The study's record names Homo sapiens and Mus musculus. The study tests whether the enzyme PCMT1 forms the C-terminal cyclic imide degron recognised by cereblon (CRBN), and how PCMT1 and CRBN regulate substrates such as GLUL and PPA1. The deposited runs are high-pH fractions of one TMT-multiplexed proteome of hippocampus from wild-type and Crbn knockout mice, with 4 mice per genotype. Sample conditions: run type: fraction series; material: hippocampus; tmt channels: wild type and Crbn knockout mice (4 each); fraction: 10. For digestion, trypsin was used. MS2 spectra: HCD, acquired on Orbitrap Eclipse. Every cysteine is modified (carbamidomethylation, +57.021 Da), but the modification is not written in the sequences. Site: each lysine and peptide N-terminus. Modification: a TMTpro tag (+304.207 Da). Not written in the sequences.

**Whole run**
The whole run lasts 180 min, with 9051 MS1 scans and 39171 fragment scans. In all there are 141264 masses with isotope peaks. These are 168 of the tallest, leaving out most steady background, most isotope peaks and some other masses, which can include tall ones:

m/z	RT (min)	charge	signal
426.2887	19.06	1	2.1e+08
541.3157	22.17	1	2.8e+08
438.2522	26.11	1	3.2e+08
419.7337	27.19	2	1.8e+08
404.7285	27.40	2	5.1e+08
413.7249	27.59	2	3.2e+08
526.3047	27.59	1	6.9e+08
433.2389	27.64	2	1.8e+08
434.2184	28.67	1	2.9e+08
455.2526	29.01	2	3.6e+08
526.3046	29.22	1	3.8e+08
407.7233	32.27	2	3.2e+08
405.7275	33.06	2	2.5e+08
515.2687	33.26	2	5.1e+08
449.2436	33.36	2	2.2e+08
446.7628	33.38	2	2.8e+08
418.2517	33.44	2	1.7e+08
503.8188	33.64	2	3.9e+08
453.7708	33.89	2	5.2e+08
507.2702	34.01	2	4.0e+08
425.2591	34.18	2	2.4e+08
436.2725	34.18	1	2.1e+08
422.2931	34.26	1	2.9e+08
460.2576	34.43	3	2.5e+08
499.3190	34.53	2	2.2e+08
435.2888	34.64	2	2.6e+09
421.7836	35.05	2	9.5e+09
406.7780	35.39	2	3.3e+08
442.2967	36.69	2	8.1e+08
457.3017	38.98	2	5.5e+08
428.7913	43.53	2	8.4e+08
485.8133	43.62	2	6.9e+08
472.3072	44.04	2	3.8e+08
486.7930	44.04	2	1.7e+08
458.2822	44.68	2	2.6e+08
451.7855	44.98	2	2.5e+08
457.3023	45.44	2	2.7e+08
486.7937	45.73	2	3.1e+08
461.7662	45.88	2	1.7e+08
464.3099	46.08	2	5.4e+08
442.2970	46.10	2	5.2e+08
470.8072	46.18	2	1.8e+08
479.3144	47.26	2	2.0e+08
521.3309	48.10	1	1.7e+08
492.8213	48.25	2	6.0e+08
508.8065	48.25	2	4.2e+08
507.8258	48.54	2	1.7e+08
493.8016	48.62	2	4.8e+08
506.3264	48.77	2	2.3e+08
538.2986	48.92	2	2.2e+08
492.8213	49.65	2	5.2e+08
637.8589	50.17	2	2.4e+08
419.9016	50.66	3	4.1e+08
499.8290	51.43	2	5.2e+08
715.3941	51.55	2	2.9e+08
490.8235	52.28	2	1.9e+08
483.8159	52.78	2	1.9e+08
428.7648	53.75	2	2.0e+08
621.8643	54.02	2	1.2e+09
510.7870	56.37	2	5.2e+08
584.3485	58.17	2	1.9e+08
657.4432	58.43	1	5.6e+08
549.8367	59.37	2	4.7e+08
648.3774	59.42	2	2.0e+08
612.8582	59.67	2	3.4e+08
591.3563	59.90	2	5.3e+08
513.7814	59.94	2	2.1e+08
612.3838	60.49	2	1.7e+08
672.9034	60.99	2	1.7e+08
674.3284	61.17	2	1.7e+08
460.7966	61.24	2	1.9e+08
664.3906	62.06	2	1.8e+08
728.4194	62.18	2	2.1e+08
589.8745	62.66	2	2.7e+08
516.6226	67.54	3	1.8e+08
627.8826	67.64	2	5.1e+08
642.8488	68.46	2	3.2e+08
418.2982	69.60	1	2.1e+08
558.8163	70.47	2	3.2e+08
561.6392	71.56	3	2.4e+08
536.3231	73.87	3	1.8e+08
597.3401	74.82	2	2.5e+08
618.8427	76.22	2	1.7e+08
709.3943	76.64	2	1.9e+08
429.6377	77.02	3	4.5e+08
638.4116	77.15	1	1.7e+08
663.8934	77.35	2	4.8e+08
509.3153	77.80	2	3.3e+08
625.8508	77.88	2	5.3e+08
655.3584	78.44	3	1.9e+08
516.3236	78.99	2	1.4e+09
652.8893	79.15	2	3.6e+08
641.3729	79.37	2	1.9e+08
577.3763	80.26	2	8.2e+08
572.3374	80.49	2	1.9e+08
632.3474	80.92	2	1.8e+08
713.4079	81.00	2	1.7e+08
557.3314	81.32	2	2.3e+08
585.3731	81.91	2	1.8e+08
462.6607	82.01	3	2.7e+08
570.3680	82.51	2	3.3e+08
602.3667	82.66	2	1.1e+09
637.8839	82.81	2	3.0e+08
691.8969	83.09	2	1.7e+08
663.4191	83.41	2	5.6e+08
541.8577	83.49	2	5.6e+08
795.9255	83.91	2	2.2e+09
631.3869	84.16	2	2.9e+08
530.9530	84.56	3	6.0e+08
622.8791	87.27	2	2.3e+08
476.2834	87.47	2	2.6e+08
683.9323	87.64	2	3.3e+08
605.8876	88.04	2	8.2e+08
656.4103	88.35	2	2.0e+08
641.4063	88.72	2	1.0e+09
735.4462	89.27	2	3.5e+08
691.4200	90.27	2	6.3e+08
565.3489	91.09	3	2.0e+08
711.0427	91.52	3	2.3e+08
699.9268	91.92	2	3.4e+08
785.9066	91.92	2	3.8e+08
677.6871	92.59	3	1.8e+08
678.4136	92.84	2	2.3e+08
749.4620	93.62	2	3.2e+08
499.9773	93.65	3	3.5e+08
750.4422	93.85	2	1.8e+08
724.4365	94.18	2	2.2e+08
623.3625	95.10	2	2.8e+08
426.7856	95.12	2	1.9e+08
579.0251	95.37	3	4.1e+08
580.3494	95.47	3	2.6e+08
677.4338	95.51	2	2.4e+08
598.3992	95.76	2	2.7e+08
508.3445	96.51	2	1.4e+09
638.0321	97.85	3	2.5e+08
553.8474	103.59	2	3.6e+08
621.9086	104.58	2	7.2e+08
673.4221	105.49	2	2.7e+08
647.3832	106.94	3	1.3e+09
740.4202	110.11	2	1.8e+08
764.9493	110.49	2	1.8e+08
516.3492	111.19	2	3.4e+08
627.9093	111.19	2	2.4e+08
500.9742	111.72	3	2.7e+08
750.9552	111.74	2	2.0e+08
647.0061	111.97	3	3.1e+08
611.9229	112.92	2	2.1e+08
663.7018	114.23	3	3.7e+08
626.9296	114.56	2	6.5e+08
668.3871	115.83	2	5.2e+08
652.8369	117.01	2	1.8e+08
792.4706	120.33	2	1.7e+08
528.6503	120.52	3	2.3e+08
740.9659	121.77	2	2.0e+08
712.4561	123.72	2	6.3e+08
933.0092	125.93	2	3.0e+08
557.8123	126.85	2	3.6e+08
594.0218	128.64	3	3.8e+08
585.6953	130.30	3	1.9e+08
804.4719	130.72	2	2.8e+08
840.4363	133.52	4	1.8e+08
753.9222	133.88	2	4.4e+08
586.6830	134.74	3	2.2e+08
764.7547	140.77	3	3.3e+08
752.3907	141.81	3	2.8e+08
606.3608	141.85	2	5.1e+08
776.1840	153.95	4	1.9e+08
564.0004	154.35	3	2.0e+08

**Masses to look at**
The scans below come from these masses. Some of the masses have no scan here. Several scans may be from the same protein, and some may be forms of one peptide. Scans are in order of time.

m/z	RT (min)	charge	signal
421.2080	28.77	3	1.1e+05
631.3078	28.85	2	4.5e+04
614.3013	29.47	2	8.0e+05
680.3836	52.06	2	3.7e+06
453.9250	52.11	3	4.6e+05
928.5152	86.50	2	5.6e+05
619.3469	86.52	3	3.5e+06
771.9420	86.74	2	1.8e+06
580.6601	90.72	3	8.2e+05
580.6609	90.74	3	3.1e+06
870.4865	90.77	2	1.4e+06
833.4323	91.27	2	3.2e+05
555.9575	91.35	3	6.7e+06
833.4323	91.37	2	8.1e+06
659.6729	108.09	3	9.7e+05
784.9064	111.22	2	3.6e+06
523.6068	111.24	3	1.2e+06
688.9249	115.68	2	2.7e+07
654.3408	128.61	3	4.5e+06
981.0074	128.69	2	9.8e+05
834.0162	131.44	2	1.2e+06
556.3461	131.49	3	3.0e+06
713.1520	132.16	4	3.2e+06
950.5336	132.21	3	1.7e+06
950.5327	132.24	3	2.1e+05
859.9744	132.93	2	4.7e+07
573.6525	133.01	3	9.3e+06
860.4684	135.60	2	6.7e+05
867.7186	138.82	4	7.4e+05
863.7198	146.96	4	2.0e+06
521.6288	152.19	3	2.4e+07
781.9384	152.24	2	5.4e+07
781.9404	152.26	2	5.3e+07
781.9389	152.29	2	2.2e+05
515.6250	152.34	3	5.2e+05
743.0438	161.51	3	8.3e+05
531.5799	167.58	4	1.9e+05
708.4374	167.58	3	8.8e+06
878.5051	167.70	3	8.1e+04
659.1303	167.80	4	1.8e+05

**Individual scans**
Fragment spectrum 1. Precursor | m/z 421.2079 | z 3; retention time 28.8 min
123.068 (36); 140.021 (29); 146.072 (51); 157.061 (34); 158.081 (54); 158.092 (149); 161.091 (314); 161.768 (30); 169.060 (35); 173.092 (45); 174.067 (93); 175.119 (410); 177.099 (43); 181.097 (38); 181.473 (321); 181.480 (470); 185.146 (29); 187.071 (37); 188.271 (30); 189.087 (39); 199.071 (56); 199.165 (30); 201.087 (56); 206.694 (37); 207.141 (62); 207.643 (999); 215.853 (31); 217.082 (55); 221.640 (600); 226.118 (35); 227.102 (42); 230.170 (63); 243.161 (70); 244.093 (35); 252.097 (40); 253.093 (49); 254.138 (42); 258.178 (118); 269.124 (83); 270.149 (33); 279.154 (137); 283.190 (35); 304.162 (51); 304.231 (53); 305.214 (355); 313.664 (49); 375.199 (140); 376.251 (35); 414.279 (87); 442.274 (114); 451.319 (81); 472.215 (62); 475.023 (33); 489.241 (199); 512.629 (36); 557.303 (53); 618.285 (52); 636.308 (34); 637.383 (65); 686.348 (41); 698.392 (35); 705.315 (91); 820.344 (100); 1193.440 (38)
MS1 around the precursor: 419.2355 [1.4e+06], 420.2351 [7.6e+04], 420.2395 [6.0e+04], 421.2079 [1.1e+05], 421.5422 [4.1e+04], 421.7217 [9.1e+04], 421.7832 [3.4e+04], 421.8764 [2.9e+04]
What it could be:
- HDSENAER, 99%
Protein: Inositol 1,4,5-trisphosphate-gated calcium channel ITPR1 (Itpr1, P11881) (or a close relative)
Matched peaks:
221.640 b1++
175.119 y1
305.214 intact tag
489.241 y4
158.092 y1-NH3
375.199 y3
279.154 b2++
442.274 b1
820.344 y7
705.315 y6
414.279 a1
472.215 y4-NH3
557.303 b2
618.285 y5
304.162 y2
313.664 b3-H2O++
270.149 b2-H2O++

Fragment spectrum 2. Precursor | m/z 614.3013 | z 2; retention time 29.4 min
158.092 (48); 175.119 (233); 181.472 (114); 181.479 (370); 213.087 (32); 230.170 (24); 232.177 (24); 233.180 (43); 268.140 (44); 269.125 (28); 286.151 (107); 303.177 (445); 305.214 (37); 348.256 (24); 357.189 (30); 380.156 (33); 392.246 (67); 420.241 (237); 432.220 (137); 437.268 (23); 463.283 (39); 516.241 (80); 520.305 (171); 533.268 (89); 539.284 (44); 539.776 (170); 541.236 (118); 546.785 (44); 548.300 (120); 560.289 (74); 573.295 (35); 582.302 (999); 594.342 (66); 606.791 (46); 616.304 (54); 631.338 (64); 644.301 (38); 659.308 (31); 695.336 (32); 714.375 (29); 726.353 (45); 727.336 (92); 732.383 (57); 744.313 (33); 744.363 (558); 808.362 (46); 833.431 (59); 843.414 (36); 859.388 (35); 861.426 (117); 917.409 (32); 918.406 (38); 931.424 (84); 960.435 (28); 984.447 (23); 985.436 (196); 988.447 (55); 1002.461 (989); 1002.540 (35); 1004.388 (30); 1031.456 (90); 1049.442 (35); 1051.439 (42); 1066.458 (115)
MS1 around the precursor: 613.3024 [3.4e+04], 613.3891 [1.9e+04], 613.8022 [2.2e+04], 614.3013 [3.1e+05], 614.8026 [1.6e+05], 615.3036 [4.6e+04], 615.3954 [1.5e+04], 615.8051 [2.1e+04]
What it could be:
- DQM[Oxidation]TEQR, 99%
Protein: Inositol 1,4,5-trisphosphate-gated calcium channel ITPR1 (Itpr1, P11881)
Matched peaks:
582.302 precursor-CH4SO++
744.363 y6-CH4SO
303.177 y2
420.241 b1
175.119 y1
520.305 a2
432.220 y3
548.300 b2
861.426 b5-CH4SO
286.151 y2-NH3
533.268 y4
516.241 y4-NH3
392.246 a1
631.338 b3-CH4SO
732.383 b4-CH4SO
616.304 y5-CH4SO
158.092 y1-NH3
808.362 y6
305.214 intact tag
695.336 b3

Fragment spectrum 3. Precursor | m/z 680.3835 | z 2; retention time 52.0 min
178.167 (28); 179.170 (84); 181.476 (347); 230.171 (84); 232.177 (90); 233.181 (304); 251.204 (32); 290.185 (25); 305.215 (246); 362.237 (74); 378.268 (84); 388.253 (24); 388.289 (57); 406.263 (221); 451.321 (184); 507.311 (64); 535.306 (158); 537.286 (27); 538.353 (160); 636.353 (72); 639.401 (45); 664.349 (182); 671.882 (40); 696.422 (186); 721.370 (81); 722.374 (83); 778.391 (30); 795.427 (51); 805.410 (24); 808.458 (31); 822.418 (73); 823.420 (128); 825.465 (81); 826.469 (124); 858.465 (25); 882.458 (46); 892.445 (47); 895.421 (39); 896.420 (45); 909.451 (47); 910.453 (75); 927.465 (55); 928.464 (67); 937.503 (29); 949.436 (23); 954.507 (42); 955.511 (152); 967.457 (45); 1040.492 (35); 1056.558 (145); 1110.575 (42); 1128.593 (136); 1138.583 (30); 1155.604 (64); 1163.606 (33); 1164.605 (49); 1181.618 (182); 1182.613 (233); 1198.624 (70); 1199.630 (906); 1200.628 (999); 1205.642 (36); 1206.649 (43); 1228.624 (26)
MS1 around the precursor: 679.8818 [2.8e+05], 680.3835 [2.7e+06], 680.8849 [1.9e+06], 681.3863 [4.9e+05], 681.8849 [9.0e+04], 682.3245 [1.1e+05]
What it could be:
- TEEGTSK, 99%
Protein: Inositol 1,4,5-trisphosphate-gated calcium channel ITPR1 (Itpr1, P11881) (or a close relative)
Matched peaks:
305.215 intact tag
406.263 b1
696.422 y4
451.321 y1
664.349 b3
538.353 y2
535.306 b2
378.268 a1
721.370 b4
825.465 y5
822.418 b5
636.353 a3
507.311 a2
909.451 b6
639.401 y3
954.507 y6

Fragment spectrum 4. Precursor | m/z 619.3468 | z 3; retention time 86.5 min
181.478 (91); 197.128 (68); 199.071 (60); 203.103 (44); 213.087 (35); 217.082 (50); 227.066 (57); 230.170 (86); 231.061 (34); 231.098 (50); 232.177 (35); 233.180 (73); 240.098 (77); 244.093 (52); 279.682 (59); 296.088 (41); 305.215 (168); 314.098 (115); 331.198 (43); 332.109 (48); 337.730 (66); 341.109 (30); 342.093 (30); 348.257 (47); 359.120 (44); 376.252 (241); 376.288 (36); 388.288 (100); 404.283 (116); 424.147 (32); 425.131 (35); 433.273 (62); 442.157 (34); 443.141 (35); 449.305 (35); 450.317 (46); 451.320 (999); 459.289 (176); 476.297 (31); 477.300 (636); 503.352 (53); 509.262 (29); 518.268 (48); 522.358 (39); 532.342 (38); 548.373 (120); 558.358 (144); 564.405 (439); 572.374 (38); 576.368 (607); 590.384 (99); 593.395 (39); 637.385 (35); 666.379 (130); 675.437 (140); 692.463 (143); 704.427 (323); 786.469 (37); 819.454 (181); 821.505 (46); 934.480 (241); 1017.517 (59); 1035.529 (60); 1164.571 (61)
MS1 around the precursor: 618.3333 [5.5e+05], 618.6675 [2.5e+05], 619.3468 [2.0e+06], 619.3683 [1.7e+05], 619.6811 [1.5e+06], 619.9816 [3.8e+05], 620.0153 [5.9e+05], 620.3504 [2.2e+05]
What it could be:
- ATVQDDTEQLK, 99%
Protein: Activity-dependent neuroprotector homeobox protein (Adnp, Q9Z103)
Matched peaks:
451.320 y1
477.300 b2
576.368 b3
564.405 y2
704.427 b4
376.252 b1
934.480 b6
819.454 b5
459.289 b2-H2O
305.215 intact tag
558.358 b3-H2O
692.463 y3
675.437 y3-NH3
548.373 a3
314.098 internal DDT-H2O
1164.571 b8
1035.529 b7
199.071 internal DT-H2O
1017.517 b7-H2O
244.093 internal QD
231.098 internal TE
217.082 internal DT
332.109 internal DDT
348.257 a1
821.505 y4
359.120 internal QDD
203.103 internal TE-CO
213.087 internal TE-H2O
449.305 a2
231.061 internal DD

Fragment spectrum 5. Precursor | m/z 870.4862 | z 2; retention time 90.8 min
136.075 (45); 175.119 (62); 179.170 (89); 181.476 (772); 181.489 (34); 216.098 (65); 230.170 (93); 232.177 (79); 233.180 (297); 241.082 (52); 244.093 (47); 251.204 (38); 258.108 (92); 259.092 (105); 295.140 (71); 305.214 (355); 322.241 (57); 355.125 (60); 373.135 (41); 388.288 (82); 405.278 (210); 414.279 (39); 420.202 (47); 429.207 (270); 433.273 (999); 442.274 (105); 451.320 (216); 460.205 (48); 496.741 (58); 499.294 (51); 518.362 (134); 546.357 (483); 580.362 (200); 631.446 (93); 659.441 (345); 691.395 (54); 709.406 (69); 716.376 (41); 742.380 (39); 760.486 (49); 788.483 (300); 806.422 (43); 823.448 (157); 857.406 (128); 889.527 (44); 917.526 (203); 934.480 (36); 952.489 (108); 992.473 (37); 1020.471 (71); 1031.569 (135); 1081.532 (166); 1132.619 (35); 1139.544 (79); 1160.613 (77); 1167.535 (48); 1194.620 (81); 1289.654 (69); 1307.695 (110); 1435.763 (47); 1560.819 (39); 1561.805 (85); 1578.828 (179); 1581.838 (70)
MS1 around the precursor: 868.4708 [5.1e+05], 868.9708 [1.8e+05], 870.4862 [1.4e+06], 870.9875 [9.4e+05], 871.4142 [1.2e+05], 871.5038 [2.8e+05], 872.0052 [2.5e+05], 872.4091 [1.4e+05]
What it could be:
- QLLEENEEK, 99%
Protein: Inositol 1,4,5-trisphosphate-gated calcium channel ITPR1 (Itpr1, P11881)
Matched peaks:
433.273 b1
546.357 b2
305.214 intact tag
659.441 b3
788.483 b4
451.320 y1
405.278 a1
917.526 b5
580.362 y2
1081.532 y6
823.448 y4
1031.569 b6
518.362 a2
1307.695 y8
952.489 y5
259.092 internal EE
631.446 a3
1194.620 y7
1160.613 b7
1289.654 b8
709.406 y3
216.098 internal EN-CO
355.125 internal EEN-H2O
691.395 y3-H2O
241.082 internal EE-H2O
760.486 a4
244.093 internal EN
889.527 a5
806.422 y4-NH3
373.135 internal EEN
934.480 y5-H2O
1132.619 a7

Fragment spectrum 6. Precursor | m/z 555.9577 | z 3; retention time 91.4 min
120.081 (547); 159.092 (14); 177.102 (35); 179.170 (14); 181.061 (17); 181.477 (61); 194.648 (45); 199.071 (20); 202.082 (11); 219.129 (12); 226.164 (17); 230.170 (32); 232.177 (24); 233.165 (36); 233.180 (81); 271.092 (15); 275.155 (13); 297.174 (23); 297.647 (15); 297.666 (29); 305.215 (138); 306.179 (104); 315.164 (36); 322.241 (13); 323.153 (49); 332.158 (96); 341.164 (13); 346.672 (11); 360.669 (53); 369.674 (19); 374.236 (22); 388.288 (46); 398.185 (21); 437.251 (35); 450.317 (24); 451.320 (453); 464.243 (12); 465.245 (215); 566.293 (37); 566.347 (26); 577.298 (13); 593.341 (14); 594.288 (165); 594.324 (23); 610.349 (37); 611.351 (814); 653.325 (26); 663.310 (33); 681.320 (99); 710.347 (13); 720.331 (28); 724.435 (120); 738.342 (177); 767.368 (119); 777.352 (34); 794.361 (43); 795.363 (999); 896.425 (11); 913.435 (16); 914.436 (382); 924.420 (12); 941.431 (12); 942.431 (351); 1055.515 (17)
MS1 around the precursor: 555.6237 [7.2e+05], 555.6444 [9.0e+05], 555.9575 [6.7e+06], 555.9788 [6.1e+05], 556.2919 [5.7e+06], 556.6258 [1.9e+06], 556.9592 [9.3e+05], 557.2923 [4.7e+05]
What it could be:
- CESGGFICK, 99%
Protein: Inositol 1,4,5-trisphosphate-gated calcium channel ITPR1 (Itpr1, P11881)
Matched peaks:
795.363 b5
611.351 y2
120.081 imm(F)
451.320 y1
914.436 a6
942.431 b6
465.245 b1
738.342 b4
594.288 b2
305.215 intact tag
724.435 y3
767.368 a5
306.179 y2++
681.320 b3
566.293 a2
437.251 a1
777.352 b5-H2O
663.310 b3-H2O
297.666 y2-NH3++
720.331 b4-H2O
653.325 a3
594.324 y2-NH3
226.164 y1++
1055.515 b7
593.341 y2-H2O
710.347 a4
924.420 b6-H2O
202.082 internal SGG

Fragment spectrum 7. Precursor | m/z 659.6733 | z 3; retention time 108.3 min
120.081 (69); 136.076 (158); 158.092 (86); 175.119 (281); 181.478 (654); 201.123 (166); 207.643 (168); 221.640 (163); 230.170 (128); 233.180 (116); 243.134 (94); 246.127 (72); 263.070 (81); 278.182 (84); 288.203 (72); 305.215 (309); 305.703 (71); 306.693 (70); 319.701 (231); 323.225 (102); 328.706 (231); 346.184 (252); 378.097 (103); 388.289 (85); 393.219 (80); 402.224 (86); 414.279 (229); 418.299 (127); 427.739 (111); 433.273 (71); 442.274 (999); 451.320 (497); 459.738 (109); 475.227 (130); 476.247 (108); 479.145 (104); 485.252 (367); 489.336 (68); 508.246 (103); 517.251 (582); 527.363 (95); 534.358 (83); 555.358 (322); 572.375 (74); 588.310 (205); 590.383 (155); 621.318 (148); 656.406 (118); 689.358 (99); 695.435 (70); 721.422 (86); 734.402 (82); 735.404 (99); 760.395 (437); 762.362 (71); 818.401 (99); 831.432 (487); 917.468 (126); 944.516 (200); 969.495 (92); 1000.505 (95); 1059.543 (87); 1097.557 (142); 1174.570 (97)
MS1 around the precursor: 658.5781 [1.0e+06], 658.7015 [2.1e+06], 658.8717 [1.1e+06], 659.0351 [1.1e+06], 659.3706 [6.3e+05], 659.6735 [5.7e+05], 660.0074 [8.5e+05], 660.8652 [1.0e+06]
What it could be:
- HLTM[Oxidation]DDLATALEGNR, 99%
Protein: Branched-chain-amino-acid aminotransferase, cytosolic (Bcat1, P24288)
Matched peaks:
442.274 b1
517.251 b6++
831.432 y8
760.395 y7
555.358 b2
305.215 intact tag
175.119 y1
346.184 y3
328.706 b3++
319.701 b3-H2O++
414.279 a1
588.310 y5
944.516 y9
221.640 b1++
475.227 y4
656.406 b3
459.738 b5++
479.145 internal TM[Oxidation]DD
378.097 internal M[Oxidation]DD
508.246 b6-H2O++
1174.570 y11
527.363 a2
243.134 internal LE
969.495 b6-CH4SO
1059.543 y10
402.224 b4++
158.092 y1-NH3
278.182 b2++
263.070 internal M[Oxidation]D
393.219 b4-H2O++

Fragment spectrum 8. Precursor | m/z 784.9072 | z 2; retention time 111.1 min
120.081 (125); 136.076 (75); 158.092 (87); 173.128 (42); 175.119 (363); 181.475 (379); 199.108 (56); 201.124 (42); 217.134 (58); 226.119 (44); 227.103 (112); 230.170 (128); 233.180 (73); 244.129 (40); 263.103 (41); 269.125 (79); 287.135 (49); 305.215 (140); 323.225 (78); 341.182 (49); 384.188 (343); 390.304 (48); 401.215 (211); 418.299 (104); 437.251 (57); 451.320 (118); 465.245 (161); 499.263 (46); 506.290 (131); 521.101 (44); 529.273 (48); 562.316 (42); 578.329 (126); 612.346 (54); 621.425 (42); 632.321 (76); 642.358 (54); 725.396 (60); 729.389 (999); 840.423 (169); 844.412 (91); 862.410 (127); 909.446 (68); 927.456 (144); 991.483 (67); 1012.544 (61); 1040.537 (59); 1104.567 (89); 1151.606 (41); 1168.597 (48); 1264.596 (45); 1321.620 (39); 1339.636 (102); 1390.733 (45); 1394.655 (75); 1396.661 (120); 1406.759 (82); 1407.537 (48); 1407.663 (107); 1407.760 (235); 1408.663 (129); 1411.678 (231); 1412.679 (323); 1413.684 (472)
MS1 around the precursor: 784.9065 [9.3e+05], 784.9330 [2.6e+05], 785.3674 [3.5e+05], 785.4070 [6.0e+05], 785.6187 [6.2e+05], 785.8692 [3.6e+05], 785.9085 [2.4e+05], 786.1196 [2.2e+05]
What it could be:
- CLFDSLQPER, 99%
Protein: Protein Shroom2 (Shroom2, A2ALU4)
Matched peaks:
729.389 y6
175.119 y1
384.188 y3-NH3
401.215 y3
840.423 b4
465.245 b1
927.456 b5
305.215 intact tag
578.329 b2
120.081 imm(F)
227.103 internal PE
844.412 y7
1104.567 y9
158.092 y1-NH3
909.446 b5-H2O
991.483 y8
1012.544 a6
725.396 b3
1040.537 b6
437.251 a1
199.108 internal PE-CO
642.358 y5
287.135 y2-NH3
529.273 y4
1168.597 b7
226.119 internal QP
201.124 internal SL
173.128 internal SL-CO
263.103 internal FD

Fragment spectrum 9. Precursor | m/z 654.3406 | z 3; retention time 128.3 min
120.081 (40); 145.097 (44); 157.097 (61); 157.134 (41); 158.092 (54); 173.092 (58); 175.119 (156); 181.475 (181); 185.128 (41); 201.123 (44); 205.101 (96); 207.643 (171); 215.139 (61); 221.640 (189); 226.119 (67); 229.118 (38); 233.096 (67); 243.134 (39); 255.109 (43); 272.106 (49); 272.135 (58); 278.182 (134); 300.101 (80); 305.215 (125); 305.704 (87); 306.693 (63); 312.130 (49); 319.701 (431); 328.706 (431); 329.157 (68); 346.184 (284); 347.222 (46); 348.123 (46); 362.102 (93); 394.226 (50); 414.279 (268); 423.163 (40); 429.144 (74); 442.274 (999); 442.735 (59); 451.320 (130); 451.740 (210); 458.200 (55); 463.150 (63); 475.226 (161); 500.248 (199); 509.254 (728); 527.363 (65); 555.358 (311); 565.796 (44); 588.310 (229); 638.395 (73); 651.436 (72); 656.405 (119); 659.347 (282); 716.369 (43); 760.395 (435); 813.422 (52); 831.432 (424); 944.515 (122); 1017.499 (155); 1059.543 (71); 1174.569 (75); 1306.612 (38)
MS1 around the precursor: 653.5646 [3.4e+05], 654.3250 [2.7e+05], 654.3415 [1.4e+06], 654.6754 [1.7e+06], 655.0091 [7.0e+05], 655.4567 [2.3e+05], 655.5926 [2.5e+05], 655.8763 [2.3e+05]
Against scan 7, the neutral mass is about 16.00 Da lighter. The peaks in common include that scan's y3, y4, y5, y7, y8, y9, y10 and y11. Shifted by that mass, divided by the ion's charge: that scan's b4++ to 394.226, b5++ to 451.740, b6++ to 509.254.
What it could be:
- HLTMDDLATALEGNR, 99%
Protein: Branched-chain-amino-acid aminotransferase, cytosolic (Bcat1, P24288)
Matched peaks:
442.274 b1
509.254 b6++
760.395 y7
328.706 b3++
319.701 b3-H2O++
831.432 y8
555.358 b2
346.184 y3
659.347 y6
414.279 a1
588.310 y5
451.740 b5++
500.248 b6-H2O++
221.640 b1++
475.226 y4
175.119 y1
1017.499 b6
278.182 b2++
305.215 intact tag
944.515 y9
656.405 b3
205.101 internal TM-CO
362.102 internal MDD
1174.569 y11
638.395 b3-H2O
1059.543 y10
329.157 y3-NH3
233.096 internal TM
527.363 a2
463.150 internal TMDD
215.139 internal LT
442.735 b5-H2O++
272.135 y2-NH3
173.092 internal AT
458.200 y4-NH3
158.092 y1-NH3
813.422 y8-H2O
394.226 b4++
348.123 internal TMD
565.796 b7++
201.123 internal DL-CO
145.097 internal AT-CO
157.134 internal LA-CO
185.128 internal LA
243.134 internal LE
229.118 internal DL

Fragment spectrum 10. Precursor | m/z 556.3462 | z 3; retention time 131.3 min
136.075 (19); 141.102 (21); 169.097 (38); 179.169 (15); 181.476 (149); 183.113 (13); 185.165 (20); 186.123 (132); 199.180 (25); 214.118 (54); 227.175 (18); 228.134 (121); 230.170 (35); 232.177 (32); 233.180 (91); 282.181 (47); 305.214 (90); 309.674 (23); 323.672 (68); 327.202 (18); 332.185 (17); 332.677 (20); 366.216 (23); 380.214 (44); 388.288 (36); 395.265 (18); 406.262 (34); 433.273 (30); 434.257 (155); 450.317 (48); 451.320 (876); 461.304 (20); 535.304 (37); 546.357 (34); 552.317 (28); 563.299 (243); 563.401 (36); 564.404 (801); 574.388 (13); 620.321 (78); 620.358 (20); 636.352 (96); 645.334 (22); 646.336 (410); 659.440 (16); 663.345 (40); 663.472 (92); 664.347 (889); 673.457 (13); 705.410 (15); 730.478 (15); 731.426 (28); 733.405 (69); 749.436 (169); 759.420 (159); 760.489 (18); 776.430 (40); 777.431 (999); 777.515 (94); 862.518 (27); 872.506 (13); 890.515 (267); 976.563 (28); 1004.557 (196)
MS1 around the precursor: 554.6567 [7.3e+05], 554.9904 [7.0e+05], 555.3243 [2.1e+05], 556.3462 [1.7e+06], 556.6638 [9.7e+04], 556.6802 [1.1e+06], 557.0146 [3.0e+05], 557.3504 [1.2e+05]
What it could be:
- EETLLNVIK, 99%
Protein: Inositol 1,4,5-trisphosphate-gated calcium channel ITPR1 (Itpr1, P11881) (or a close relative)
Matched peaks:
777.431 b4
664.347 b3
451.320 y1
564.404 y2
646.336 b3-H2O
890.515 b5
563.299 b2
1004.557 b6
749.436 a4
759.420 b4-H2O
434.257 b1
186.123 internal NV-CO
228.134 internal LN
636.352 a3
777.515 y4
663.472 y3
305.214 intact tag
214.118 internal NV
535.304 a2
406.262 a1
976.563 a6
862.518 a5
199.180 internal LL-CO
327.202 internal LNV
760.489 y4-NH3
227.175 internal LL
872.506 b5-H2O

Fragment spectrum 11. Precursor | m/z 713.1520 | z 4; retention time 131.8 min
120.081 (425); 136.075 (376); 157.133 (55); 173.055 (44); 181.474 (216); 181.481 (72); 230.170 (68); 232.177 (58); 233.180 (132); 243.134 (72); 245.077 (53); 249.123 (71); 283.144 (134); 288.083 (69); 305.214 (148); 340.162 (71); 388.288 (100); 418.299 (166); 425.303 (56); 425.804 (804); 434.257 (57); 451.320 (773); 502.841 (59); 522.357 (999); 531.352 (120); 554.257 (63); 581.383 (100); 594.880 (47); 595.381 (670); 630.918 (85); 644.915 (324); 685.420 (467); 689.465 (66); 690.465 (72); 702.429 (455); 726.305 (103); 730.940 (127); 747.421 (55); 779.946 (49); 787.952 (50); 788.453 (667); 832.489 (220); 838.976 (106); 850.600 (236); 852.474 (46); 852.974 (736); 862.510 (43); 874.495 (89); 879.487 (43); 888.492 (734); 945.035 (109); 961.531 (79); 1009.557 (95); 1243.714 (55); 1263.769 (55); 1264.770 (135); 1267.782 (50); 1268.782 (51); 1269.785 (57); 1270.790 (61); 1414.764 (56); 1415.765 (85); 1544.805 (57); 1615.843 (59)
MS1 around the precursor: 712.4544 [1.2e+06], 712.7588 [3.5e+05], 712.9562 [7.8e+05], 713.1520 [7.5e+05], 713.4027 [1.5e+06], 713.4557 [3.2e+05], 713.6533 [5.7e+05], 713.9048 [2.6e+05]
What it could be:
- LKPGGQVDGDEALEFYAK, 99%
Protein: Inositol 1,4,5-trisphosphate-gated calcium channel ITPR1 (Itpr1, P11881)
Matched peaks:
522.357 y2
425.804 b2++
451.320 y1
852.974 b11++
888.492 b12++
595.381 b6++
788.453 b10++
685.420 y3
702.429 b8++
120.081 imm(F)
136.075 imm(Y)
644.915 b7++
850.600 b2
832.489 y4
418.299 b1
305.214 intact tag
730.940 b9++
531.352 b5++
945.035 b13++
1009.557 b14++
961.531 y5
243.134 internal LE
340.162 internal PGGQ
288.083 internal DGD
554.257 internal PGGQVD
502.841 b4++
245.077 internal DE
779.946 b10-NH3++
173.055 internal DG
879.487 b12-H2O++

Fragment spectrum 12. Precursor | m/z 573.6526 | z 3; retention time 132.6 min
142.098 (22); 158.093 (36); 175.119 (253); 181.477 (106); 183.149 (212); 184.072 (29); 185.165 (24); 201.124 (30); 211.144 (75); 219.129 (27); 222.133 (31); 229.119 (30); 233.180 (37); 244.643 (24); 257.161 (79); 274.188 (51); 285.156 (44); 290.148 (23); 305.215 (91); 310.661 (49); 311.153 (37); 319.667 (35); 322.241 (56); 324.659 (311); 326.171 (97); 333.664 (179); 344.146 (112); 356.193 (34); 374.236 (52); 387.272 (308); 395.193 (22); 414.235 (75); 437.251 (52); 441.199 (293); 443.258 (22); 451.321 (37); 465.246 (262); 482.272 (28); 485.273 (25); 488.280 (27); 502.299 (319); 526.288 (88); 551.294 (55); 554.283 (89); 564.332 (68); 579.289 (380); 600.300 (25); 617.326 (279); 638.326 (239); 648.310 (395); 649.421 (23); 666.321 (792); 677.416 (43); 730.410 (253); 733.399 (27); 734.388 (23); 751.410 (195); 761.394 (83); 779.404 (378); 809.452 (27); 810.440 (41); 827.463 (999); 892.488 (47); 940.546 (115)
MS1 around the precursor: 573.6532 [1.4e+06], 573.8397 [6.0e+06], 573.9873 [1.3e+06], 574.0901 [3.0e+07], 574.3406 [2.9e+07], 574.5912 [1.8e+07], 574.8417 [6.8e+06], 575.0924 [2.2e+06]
What it could be:
- CNSLLPLDDIVR, 99%
Protein: Inositol 1,4,5-trisphosphate-gated calcium channel ITPR1 (Itpr1, P11881) (or a close relative)
Matched peaks:
827.463 y7
666.321 b3
648.310 b3-H2O
579.289 b2
779.404 b4
502.299 y4
387.272 y3
441.199 internal PLDD
617.326 y5
465.246 b1
175.119 y1
730.410 y6
638.326 a3
183.149 internal LP-CO
751.410 a4
940.546 y8
344.146 internal LDD
326.171 internal PLD
305.215 intact tag
554.283 internal PLDDI
761.394 b4-H2O
257.161 y2-NH3
211.144 internal LP
414.235 y7++
551.294 a2
437.251 a1
274.188 y2
892.488 b5
810.440 y7-NH3
158.093 y1-NH3
201.124 internal SL
229.119 internal LD
809.452 y7-H2O
600.300 y5-NH3
485.273 y4-NH3

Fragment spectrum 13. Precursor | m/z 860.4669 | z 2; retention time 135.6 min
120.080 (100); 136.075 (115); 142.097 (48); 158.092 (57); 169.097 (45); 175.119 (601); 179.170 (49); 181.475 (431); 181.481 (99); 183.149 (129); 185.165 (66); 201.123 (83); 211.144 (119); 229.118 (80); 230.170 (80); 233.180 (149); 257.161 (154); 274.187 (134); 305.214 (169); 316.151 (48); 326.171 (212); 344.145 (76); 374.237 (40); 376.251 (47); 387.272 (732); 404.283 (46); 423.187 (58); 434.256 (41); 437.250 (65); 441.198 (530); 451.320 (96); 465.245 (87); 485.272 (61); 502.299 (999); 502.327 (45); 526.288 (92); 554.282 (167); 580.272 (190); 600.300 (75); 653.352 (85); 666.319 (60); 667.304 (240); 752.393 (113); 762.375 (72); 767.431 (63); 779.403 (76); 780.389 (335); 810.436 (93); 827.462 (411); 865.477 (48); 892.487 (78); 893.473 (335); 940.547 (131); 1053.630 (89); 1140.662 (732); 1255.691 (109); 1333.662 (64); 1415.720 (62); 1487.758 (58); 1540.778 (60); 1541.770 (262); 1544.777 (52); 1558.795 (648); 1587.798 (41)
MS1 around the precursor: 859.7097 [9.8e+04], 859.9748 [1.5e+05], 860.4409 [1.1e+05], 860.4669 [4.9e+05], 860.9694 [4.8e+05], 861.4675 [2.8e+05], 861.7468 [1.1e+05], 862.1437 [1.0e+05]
Relative to scan 12, the neutral mass is about 0.98 Da heavier. The peaks in common include that scan's b1, y1, y2, y3, y4, y7 and y8. Moved by the same mass: scan 12's b2 to 580.272, b3 to 667.304, b4 to 780.389, b5 to 893.473.
What it could be:
- CN[Deamidated]SLLPLDDIVR, 99%
Protein: Inositol 1,4,5-trisphosphate-gated calcium channel ITPR1 (Itpr1, P11881) (or a close relative)
Matched peaks:
502.299 y4
387.272 y3
1140.662 y10
175.119 y1
441.198 internal PLDD
827.462 y7
893.473 b5
780.389 b4
667.304 b3
326.171 internal PLD
580.272 b2
305.214 intact tag
554.282 internal PLDDI
257.161 y2-NH3
274.187 y2
940.547 y8
183.149 internal LP-CO
211.144 internal LP
752.393 a4
1255.691 y11
810.436 y7-NH3
1053.630 y9
465.245 b1
653.352 internal PLDDIV
201.123 internal SL
229.118 internal LD
344.145 internal LDD
600.300 y5-NH3
762.375 b4-H2O
437.250 a1
1333.662 b9
485.272 y4-NH3
158.092 y1-NH3
316.151 internal N[Deamidated]SL
865.477 a5

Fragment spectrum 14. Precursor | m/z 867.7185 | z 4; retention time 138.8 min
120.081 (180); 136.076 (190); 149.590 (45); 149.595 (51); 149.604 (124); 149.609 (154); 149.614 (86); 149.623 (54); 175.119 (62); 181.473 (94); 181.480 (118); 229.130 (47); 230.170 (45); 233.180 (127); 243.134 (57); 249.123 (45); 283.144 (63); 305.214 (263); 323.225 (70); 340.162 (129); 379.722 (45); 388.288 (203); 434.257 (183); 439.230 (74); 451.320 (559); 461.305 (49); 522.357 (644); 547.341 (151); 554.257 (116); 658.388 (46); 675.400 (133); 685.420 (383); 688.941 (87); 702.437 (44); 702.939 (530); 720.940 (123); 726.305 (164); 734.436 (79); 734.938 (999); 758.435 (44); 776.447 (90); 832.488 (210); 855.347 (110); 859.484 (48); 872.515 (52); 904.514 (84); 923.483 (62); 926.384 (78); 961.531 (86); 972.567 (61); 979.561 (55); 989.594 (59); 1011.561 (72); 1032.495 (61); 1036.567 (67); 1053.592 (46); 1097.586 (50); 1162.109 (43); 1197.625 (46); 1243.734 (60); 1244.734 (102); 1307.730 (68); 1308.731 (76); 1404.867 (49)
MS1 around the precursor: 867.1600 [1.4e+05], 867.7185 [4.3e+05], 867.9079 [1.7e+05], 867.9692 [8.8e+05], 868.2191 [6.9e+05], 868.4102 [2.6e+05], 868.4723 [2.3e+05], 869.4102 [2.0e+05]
Compared with scan 11, the neutral mass is about 618.27 Da heavier. The peaks in common include that scan's y1, y2, y3, y4 and y5. Moved by the same mass, divided by the ion's charge: scan 11's b1 to 1036.567 (b6 here), b2++ to 734.938 (b7++ here), b6++ to 904.514 (b11++ here), b8++ to 1011.561 (b13++ here), b10++ to 1097.586 (b15++ here).
What it could be:
- ELQTM[Oxidation]LKPGGQVDGDEALEFYAK, 99%
Protein: Inositol 1,4,5-trisphosphate-gated calcium channel ITPR1 (Itpr1, P11881)
Matched peaks:
734.938 b7++
522.357 y2
451.320 y1
685.420 y3
305.214 intact tag
832.488 y4
136.076 imm(Y)
434.257 b1
120.081 imm(F)
547.341 b2
675.400 b3
340.162 internal PGGQ
554.257 internal PGGQVD
776.447 b4
961.531 y5
904.514 b11++
439.230 internal PGGQV
1011.561 b13++
1036.567 b6
923.483 b5
972.567 b6-CH4SO
243.134 internal LE
1097.586 b15++
1404.867 b7-CH4SO
859.484 b5-CH4SO
1197.625 b17++
758.435 b4-H2O
1162.109 b16++

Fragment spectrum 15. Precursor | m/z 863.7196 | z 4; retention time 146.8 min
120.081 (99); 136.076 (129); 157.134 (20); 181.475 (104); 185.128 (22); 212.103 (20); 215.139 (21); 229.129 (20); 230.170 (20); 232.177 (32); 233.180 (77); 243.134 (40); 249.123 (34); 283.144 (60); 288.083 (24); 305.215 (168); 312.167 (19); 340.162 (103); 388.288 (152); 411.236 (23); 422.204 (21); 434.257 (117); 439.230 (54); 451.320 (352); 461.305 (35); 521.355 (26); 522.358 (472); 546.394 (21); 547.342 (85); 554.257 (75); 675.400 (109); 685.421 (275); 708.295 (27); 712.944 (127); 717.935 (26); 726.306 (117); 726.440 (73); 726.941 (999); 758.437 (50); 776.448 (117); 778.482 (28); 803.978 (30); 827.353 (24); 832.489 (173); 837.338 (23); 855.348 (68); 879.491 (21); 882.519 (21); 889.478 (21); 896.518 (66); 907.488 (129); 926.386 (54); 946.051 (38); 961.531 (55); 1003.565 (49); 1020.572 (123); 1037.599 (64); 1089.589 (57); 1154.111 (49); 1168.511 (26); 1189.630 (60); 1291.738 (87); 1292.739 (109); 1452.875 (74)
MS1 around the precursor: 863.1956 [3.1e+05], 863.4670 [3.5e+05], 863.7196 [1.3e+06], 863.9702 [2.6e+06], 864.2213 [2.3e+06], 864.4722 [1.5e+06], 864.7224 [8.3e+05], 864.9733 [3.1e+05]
Compared with scan 14, this peptide measures about 16.00 Da lighter. The peaks in common include scan 14's b2, b3, b4, y1, y2, y3, y4 and y5. Moved by the same mass, divided by the ion's charge: scan 14's b5 to 907.488, b6 to 1020.572, b7++ to 726.941, b11++ to 896.518, b13++ to 1003.565.
What it could be:
- ELQTMLKPGGQVDGDEALEFYAK, 99%
Protein: Inositol 1,4,5-trisphosphate-gated calcium channel ITPR1 (Itpr1, P11881)
Matched peaks:
726.941 b7++
522.358 y2
451.320 y1
685.421 y3
832.489 y4
305.215 intact tag
136.076 imm(Y)
907.488 b5
1020.572 b6
776.448 b4
434.257 b1
675.400 b3
340.162 internal PGGQ
120.081 imm(F)
547.342 b2
554.257 internal PGGQVD
1452.875 b7
896.518 b11++
1189.630 b17++
1089.589 b15++
961.531 y5
439.230 internal PGGQV
758.437 b4-H2O
1003.565 b13++
1154.111 b16++
243.134 internal LE
946.051 b12++
803.978 b9++
778.482 internal TMLK
717.935 b7-H2O++
288.083 internal DGD
185.128 internal AL
215.139 internal LE-CO
546.394 internal LK
879.491 a5
889.478 b5-H2O
157.134 internal AL-CO
212.103 internal PGG

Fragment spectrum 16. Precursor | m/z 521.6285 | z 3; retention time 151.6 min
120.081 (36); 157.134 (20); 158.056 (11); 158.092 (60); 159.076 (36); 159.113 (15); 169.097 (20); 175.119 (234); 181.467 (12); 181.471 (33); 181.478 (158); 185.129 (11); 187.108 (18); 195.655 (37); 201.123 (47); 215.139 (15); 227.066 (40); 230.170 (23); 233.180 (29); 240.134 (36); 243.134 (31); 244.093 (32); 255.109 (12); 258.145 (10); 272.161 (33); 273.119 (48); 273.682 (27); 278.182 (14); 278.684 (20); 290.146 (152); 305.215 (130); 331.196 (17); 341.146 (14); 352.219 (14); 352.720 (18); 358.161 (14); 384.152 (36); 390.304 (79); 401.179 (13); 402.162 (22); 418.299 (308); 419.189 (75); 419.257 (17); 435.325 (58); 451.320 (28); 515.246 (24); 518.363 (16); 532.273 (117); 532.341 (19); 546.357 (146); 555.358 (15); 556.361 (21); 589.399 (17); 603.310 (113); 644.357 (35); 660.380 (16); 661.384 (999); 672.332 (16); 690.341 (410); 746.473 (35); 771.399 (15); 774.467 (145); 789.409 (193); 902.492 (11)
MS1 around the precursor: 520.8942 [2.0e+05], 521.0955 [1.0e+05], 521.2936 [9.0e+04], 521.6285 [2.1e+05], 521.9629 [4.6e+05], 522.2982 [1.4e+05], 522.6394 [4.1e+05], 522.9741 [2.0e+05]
What it could be:
- LQDIVSALEDR, 99%
Protein: Inositol 1,4,5-trisphosphate-gated calcium channel ITPR1 (Itpr1, P11881)
Matched peaks:
661.384 b3
690.341 y6
418.299 b1
175.119 y1
789.409 y7
290.146 y2
546.357 b2
774.467 b4
305.215 intact tag
532.273 y4
603.310 y5
390.304 a1
419.189 y3
158.092 y1-NH3
273.119 y2-NH3
159.076 internal SA
240.134 internal VSA-H2O
644.357 b3-NH3
746.473 a4
272.161 internal SAL
244.093 internal QD
243.134 internal LE
515.246 y4-NH3
402.162 y3-NH3
157.134 internal AL-CO
169.097 internal VS-H2O
187.108 internal VS
672.332 y6-H2O
518.363 a2
771.399 y7-H2O
159.113 internal VS-CO
215.139 internal LE-CO
358.161 internal LED
401.179 y3-H2O
185.129 internal AL
902.492 y8
258.145 internal VSA

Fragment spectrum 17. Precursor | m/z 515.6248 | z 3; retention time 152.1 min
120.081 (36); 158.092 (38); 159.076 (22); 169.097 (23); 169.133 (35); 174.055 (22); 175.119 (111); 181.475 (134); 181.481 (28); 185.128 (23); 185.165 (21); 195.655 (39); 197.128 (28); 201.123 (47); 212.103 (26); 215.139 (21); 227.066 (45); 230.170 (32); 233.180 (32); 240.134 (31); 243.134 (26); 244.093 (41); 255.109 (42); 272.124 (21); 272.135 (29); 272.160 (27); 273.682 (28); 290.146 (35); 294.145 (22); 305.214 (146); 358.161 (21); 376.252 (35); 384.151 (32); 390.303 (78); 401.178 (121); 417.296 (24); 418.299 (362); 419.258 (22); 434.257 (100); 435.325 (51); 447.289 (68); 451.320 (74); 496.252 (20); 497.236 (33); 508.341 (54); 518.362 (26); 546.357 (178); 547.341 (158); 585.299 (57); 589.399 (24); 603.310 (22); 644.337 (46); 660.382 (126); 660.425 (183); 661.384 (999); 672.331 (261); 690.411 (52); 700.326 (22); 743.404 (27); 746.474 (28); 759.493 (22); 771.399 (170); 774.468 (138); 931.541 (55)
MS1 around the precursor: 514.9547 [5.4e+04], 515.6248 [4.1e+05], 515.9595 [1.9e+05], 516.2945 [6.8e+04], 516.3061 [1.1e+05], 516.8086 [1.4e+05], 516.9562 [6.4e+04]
Relative to scan 16, the neutral mass is about 18.01 Da lighter. The peaks in common include scan 16's b1, b2, b3, b4 and y1. Moved by the same mass: that scan's y2 to 272.135, y3 to 401.178, y5 to 585.299, y6 to 672.331, y7 to 771.399.
What it could be:
- LQDIVSALED[Dehydrated]R, 80%
- LQDIVSALE[Dehydrated]DR, 10%
Localization is not certain.
Protein: Inositol 1,4,5-trisphosphate-gated calcium channel ITPR1 (Itpr1, P11881)
Matched peaks (top candidate):
661.384 b3
418.299 b1
672.331 y6
546.357 b2
771.399 y7
305.214 intact tag
774.468 b4
401.178 y3
175.119 y1
390.303 a1
585.299 y5
227.066 internal ED[Dehydrated]
255.109 y2-NH3
244.093 internal QD
158.092 y1-NH3
497.236 y4-NH3
384.151 y3-NH3
272.135 y2
746.474 a4
272.160 internal SAL
243.134 internal LE
518.362 a2
185.128 internal AL
159.076 internal SA
215.139 internal LE-CO
496.252 y4-H2O

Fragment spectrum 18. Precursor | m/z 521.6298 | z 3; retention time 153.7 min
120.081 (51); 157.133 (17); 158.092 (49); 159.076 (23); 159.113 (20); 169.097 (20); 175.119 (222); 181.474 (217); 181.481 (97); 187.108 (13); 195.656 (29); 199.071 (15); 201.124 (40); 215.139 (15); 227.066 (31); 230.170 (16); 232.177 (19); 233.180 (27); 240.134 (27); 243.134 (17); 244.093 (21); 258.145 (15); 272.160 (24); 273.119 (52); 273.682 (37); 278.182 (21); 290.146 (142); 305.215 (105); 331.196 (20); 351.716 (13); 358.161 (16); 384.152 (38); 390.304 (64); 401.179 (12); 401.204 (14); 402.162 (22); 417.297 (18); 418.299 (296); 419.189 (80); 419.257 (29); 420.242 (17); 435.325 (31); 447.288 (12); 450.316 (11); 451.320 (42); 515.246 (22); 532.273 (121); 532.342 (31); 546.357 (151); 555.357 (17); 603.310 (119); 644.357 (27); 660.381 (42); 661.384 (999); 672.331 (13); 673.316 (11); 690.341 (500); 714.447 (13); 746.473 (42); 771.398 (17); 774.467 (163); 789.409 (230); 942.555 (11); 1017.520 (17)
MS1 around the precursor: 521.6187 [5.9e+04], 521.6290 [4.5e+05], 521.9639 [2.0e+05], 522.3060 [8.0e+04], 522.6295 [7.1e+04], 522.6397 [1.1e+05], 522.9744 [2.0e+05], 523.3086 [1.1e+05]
The same precursor as scan 16, but 2 min later. Shared peaks include scan 16's b4, y1, y2, y3, y4, y5, y6 and y7.
What it could be:
- LQDIVSALEDR, 99%
Protein: Inositol 1,4,5-trisphosphate-gated calcium channel ITPR1 (Itpr1, P11881)
Matched peaks:
661.384 b3
690.341 y6
418.299 b1
789.409 y7
175.119 y1
774.467 b4
546.357 b2
290.146 y2
532.273 y4
603.310 y5
305.215 intact tag
419.189 y3
390.304 a1
273.119 y2-NH3
158.092 y1-NH3
746.473 a4
240.134 internal VSA-H2O
644.357 b3-NH3
272.160 internal SAL
159.076 internal SA
402.162 y3-NH3
515.246 y4-NH3
244.093 internal QD
169.097 internal VS-H2O
159.113 internal VS-CO
1017.520 y9
243.134 internal LE
771.398 y7-H2O
358.161 internal LED
215.139 internal LE-CO
258.145 internal VSA
401.204 internal SALE
187.108 internal VS
672.331 y6-H2O
401.179 y3-H2O
673.316 y6-NH3
942.555 b6-H2O

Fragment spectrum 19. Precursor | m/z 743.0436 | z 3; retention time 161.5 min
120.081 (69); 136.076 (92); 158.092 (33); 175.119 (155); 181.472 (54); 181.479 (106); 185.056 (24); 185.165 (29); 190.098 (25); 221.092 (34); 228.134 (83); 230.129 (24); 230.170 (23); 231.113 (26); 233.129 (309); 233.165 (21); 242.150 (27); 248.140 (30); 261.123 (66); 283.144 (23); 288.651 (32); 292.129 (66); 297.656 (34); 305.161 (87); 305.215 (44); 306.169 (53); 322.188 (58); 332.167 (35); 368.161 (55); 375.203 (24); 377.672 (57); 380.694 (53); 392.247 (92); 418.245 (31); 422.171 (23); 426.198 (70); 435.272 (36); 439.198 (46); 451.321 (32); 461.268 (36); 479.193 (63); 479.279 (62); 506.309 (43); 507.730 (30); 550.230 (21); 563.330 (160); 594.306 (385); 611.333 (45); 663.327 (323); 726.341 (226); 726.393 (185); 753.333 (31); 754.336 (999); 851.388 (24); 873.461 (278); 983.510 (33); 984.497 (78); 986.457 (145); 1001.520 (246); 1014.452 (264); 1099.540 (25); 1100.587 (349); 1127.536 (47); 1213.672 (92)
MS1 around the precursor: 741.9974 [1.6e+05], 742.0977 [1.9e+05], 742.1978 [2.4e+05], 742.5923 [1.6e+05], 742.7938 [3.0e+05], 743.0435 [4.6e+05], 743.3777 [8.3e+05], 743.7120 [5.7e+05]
What it could be:
- SSDCPYIVQFYGALFR, 99%
Protein: Dual specificity mitogen-activated protein kinase kinase 4 (Map2k4, P47809)
Matched peaks:
754.336 b4
594.306 b3
1100.587 y9
233.129 internal PY-CO
873.461 y7
1014.452 b6
1001.520 y8
726.341 a4
726.393 y6
563.330 y5
175.119 y1
986.457 a6
1213.672 y10
136.076 imm(Y)
392.247 b1
305.161 y2-NH3
228.134 internal VQ
984.497 y8-NH3
120.081 imm(F)
261.123 internal PY
292.129 internal YGA
479.279 b2
322.188 y2
368.161 internal FYG
1127.536 b7
439.198 internal QFY
305.215 intact tag
506.309 y4
461.268 b2-H2O
435.272 y3
221.092 internal YG
158.092 y1-NH3
418.245 y3-NH3
242.150 internal GAL
1099.540 a7
851.388 b5
375.203 internal VQF

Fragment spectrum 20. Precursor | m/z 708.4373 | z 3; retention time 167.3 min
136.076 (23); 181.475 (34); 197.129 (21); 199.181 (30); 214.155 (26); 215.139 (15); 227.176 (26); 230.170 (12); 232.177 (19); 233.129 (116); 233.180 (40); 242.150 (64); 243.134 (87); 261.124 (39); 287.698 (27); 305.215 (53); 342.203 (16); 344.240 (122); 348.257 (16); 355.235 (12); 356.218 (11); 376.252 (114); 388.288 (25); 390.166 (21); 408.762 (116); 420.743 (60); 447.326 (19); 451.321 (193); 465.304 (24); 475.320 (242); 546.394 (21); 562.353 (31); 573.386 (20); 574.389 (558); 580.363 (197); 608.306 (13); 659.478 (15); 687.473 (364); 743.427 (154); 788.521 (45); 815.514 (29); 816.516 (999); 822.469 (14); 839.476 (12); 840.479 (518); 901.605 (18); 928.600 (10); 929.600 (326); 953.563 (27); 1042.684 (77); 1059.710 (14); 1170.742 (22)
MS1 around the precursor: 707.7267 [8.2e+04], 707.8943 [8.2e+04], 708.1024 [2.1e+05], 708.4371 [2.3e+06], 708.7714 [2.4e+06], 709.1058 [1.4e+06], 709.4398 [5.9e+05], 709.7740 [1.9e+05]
What it could be:
- AVVLELLQIPYEK, 99%
Protein: Inositol 1,4,5-trisphosphate-gated calcium channel ITPR1 (Itpr1, P11881)
Matched peaks:
816.516 b5
574.389 b3
840.479 y4
687.473 b4
929.600 b6
475.320 b2
580.363 y2
451.321 y1
743.427 y3
233.129 internal PY-CO
376.252 b1
243.134 internal LE
1042.684 b7
242.150 internal LQ
420.743 y4++
305.215 intact tag
788.521 a5
261.124 internal PY
562.353 y2-H2O
199.181 internal LL-CO
953.563 y5
214.155 internal LQ-CO
227.176 internal LL
136.076 imm(Y)
1170.742 b8
546.394 a3
390.166 internal PYE
447.326 a2
901.605 a6
348.257 a1
342.203 internal VLE
215.139 internal LE-CO
659.478 a4
822.469 y4-H2O
355.235 internal LLQ
356.218 internal LEL

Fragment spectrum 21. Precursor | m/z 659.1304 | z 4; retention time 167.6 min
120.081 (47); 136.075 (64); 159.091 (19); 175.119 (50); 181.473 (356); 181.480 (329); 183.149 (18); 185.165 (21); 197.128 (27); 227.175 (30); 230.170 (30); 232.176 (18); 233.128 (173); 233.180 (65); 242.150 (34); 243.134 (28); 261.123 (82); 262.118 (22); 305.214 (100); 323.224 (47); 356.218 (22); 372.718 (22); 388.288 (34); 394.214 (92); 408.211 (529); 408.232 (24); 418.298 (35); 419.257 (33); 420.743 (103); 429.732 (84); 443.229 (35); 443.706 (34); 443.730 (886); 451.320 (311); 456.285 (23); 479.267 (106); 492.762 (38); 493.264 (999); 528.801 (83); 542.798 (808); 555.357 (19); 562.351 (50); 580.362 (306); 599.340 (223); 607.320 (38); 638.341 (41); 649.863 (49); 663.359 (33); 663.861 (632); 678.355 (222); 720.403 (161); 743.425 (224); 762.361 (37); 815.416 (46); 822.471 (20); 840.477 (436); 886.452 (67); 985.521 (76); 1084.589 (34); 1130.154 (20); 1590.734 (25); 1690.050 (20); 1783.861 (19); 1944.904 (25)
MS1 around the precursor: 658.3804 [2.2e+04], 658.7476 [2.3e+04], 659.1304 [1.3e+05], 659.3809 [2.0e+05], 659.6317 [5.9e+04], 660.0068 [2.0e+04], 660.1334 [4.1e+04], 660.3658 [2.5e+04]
Against scan 20, this peptide measures about 510.20 Da heavier. Recurring here: scan 20's y1, y2, y3, y4 and y4++. Moved by the same mass: scan 20's b1 to 886.452 (b6 here), b2 to 985.521 (b7 here), b3 to 1084.589 (b8 here).
What it could be:
- NMGAHAVVLELLQIPYEK, 99%
Protein: Inositol 1,4,5-trisphosphate-gated calcium channel ITPR1 (Itpr1, P11881)
Matched peaks:
493.264 b7++
443.730 b6++
542.798 b8++
663.861 b10++
408.211 b5++
840.477 y4
451.320 y1
580.362 y2
743.425 y3
599.340 b9++
678.355 b4
233.128 internal PY-CO
720.403 b11++
420.743 y4++
305.214 intact tag
261.123 internal PY
985.521 b7
886.452 b6
136.075 imm(Y)
562.351 y2-H2O
815.416 b5
607.320 b3
242.150 internal LQ
1084.589 b8
419.257 b1
227.175 internal LL
243.134 internal LE
356.218 internal LEL
822.471 y4-H2O

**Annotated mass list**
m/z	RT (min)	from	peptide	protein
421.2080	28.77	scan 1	HDSENAER	Itpr1 (or a close relative)
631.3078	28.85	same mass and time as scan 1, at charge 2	HDSENAER	Itpr1 (or a close relative)
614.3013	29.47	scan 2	DQM[Oxidation]TEQR	Itpr1
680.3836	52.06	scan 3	TEEGTSK	Itpr1 (or a close relative)
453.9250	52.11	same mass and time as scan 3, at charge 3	TEEGTSK	Itpr1 (or a close relative)
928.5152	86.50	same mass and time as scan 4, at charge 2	ATVQDDTEQLK	Adnp
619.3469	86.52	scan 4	ATVQDDTEQLK	Adnp
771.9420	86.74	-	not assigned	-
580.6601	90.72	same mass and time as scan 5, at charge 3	QLLEENEEK	Itpr1
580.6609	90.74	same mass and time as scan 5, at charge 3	QLLEENEEK	Itpr1
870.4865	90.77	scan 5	QLLEENEEK	Itpr1
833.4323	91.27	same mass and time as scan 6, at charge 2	CESGGFICK	Itpr1
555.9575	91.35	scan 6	CESGGFICK	Itpr1
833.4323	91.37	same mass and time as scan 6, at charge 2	CESGGFICK	Itpr1
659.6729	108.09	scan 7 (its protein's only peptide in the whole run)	HLTM[Oxidation]DDLATALEGNR	Bcat1 (rests on one peptide)
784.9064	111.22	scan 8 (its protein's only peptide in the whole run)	CLFDSLQPER	Shroom2 (rests on one peptide)
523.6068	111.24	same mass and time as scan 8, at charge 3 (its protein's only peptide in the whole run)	CLFDSLQPER	Shroom2 (rests on one peptide)
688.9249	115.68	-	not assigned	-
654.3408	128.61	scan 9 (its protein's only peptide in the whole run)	HLTMDDLATALEGNR	Bcat1 (rests on one peptide)
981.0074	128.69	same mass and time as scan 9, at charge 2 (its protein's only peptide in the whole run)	HLTMDDLATALEGNR	Bcat1 (rests on one peptide)
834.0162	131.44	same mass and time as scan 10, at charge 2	EETLLNVIK	Itpr1 (or a close relative)
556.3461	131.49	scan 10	EETLLNVIK	Itpr1 (or a close relative)
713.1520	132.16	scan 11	LKPGGQVDGDEALEFYAK	Itpr1
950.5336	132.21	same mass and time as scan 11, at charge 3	LKPGGQVDGDEALEFYAK	Itpr1
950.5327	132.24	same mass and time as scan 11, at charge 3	LKPGGQVDGDEALEFYAK	Itpr1
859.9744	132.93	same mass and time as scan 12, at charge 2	CNSLLPLDDIVR	Itpr1 (or a close relative)
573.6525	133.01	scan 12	CNSLLPLDDIVR	Itpr1 (or a close relative)
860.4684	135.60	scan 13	CN[Deamidated]SLLPLDDIVR	Itpr1 (or a close relative)
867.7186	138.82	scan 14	ELQTM[Oxidation]LKPGGQVDGDEALEFYAK	Itpr1
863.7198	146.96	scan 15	ELQTMLKPGGQVDGDEALEFYAK	Itpr1
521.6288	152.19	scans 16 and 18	LQDIVSALEDR	Itpr1
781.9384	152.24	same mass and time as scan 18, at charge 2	LQDIVSALEDR	Itpr1
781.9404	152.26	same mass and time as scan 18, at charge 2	LQDIVSALEDR	Itpr1
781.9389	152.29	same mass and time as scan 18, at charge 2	LQDIVSALEDR	Itpr1
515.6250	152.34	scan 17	LQDIVSALED[Dehydrated]R (site uncertain)	Itpr1
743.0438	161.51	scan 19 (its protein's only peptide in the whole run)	SSDCPYIVQFYGALFR	Map2k4 (rests on one peptide)
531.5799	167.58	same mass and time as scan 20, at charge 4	AVVLELLQIPYEK	Itpr1
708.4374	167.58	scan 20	AVVLELLQIPYEK	Itpr1
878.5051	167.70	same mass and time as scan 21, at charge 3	NMGAHAVVLELLQIPYEK	Itpr1
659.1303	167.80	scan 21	NMGAHAVVLELLQIPYEK	Itpr1

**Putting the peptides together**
- Scans 1, 2, 3, 5, 6, 10, 11, 12, 13, 14, 15, 16, 17, 18, 20 and 21: 12 peptides of Inositol 1,4,5-trisphosphate-gated calcium channel ITPR1 (Itpr1, P11881). These scans cover residues 1155-1161, 1207-1224, 1396-1407, 1603-1613, 1646-1654, 1661-1669, 2103-2110, 2168-2190, 2423-2431 and 2720-2726 of its 2749 residues. 4 of the peptides could also come from a close relative.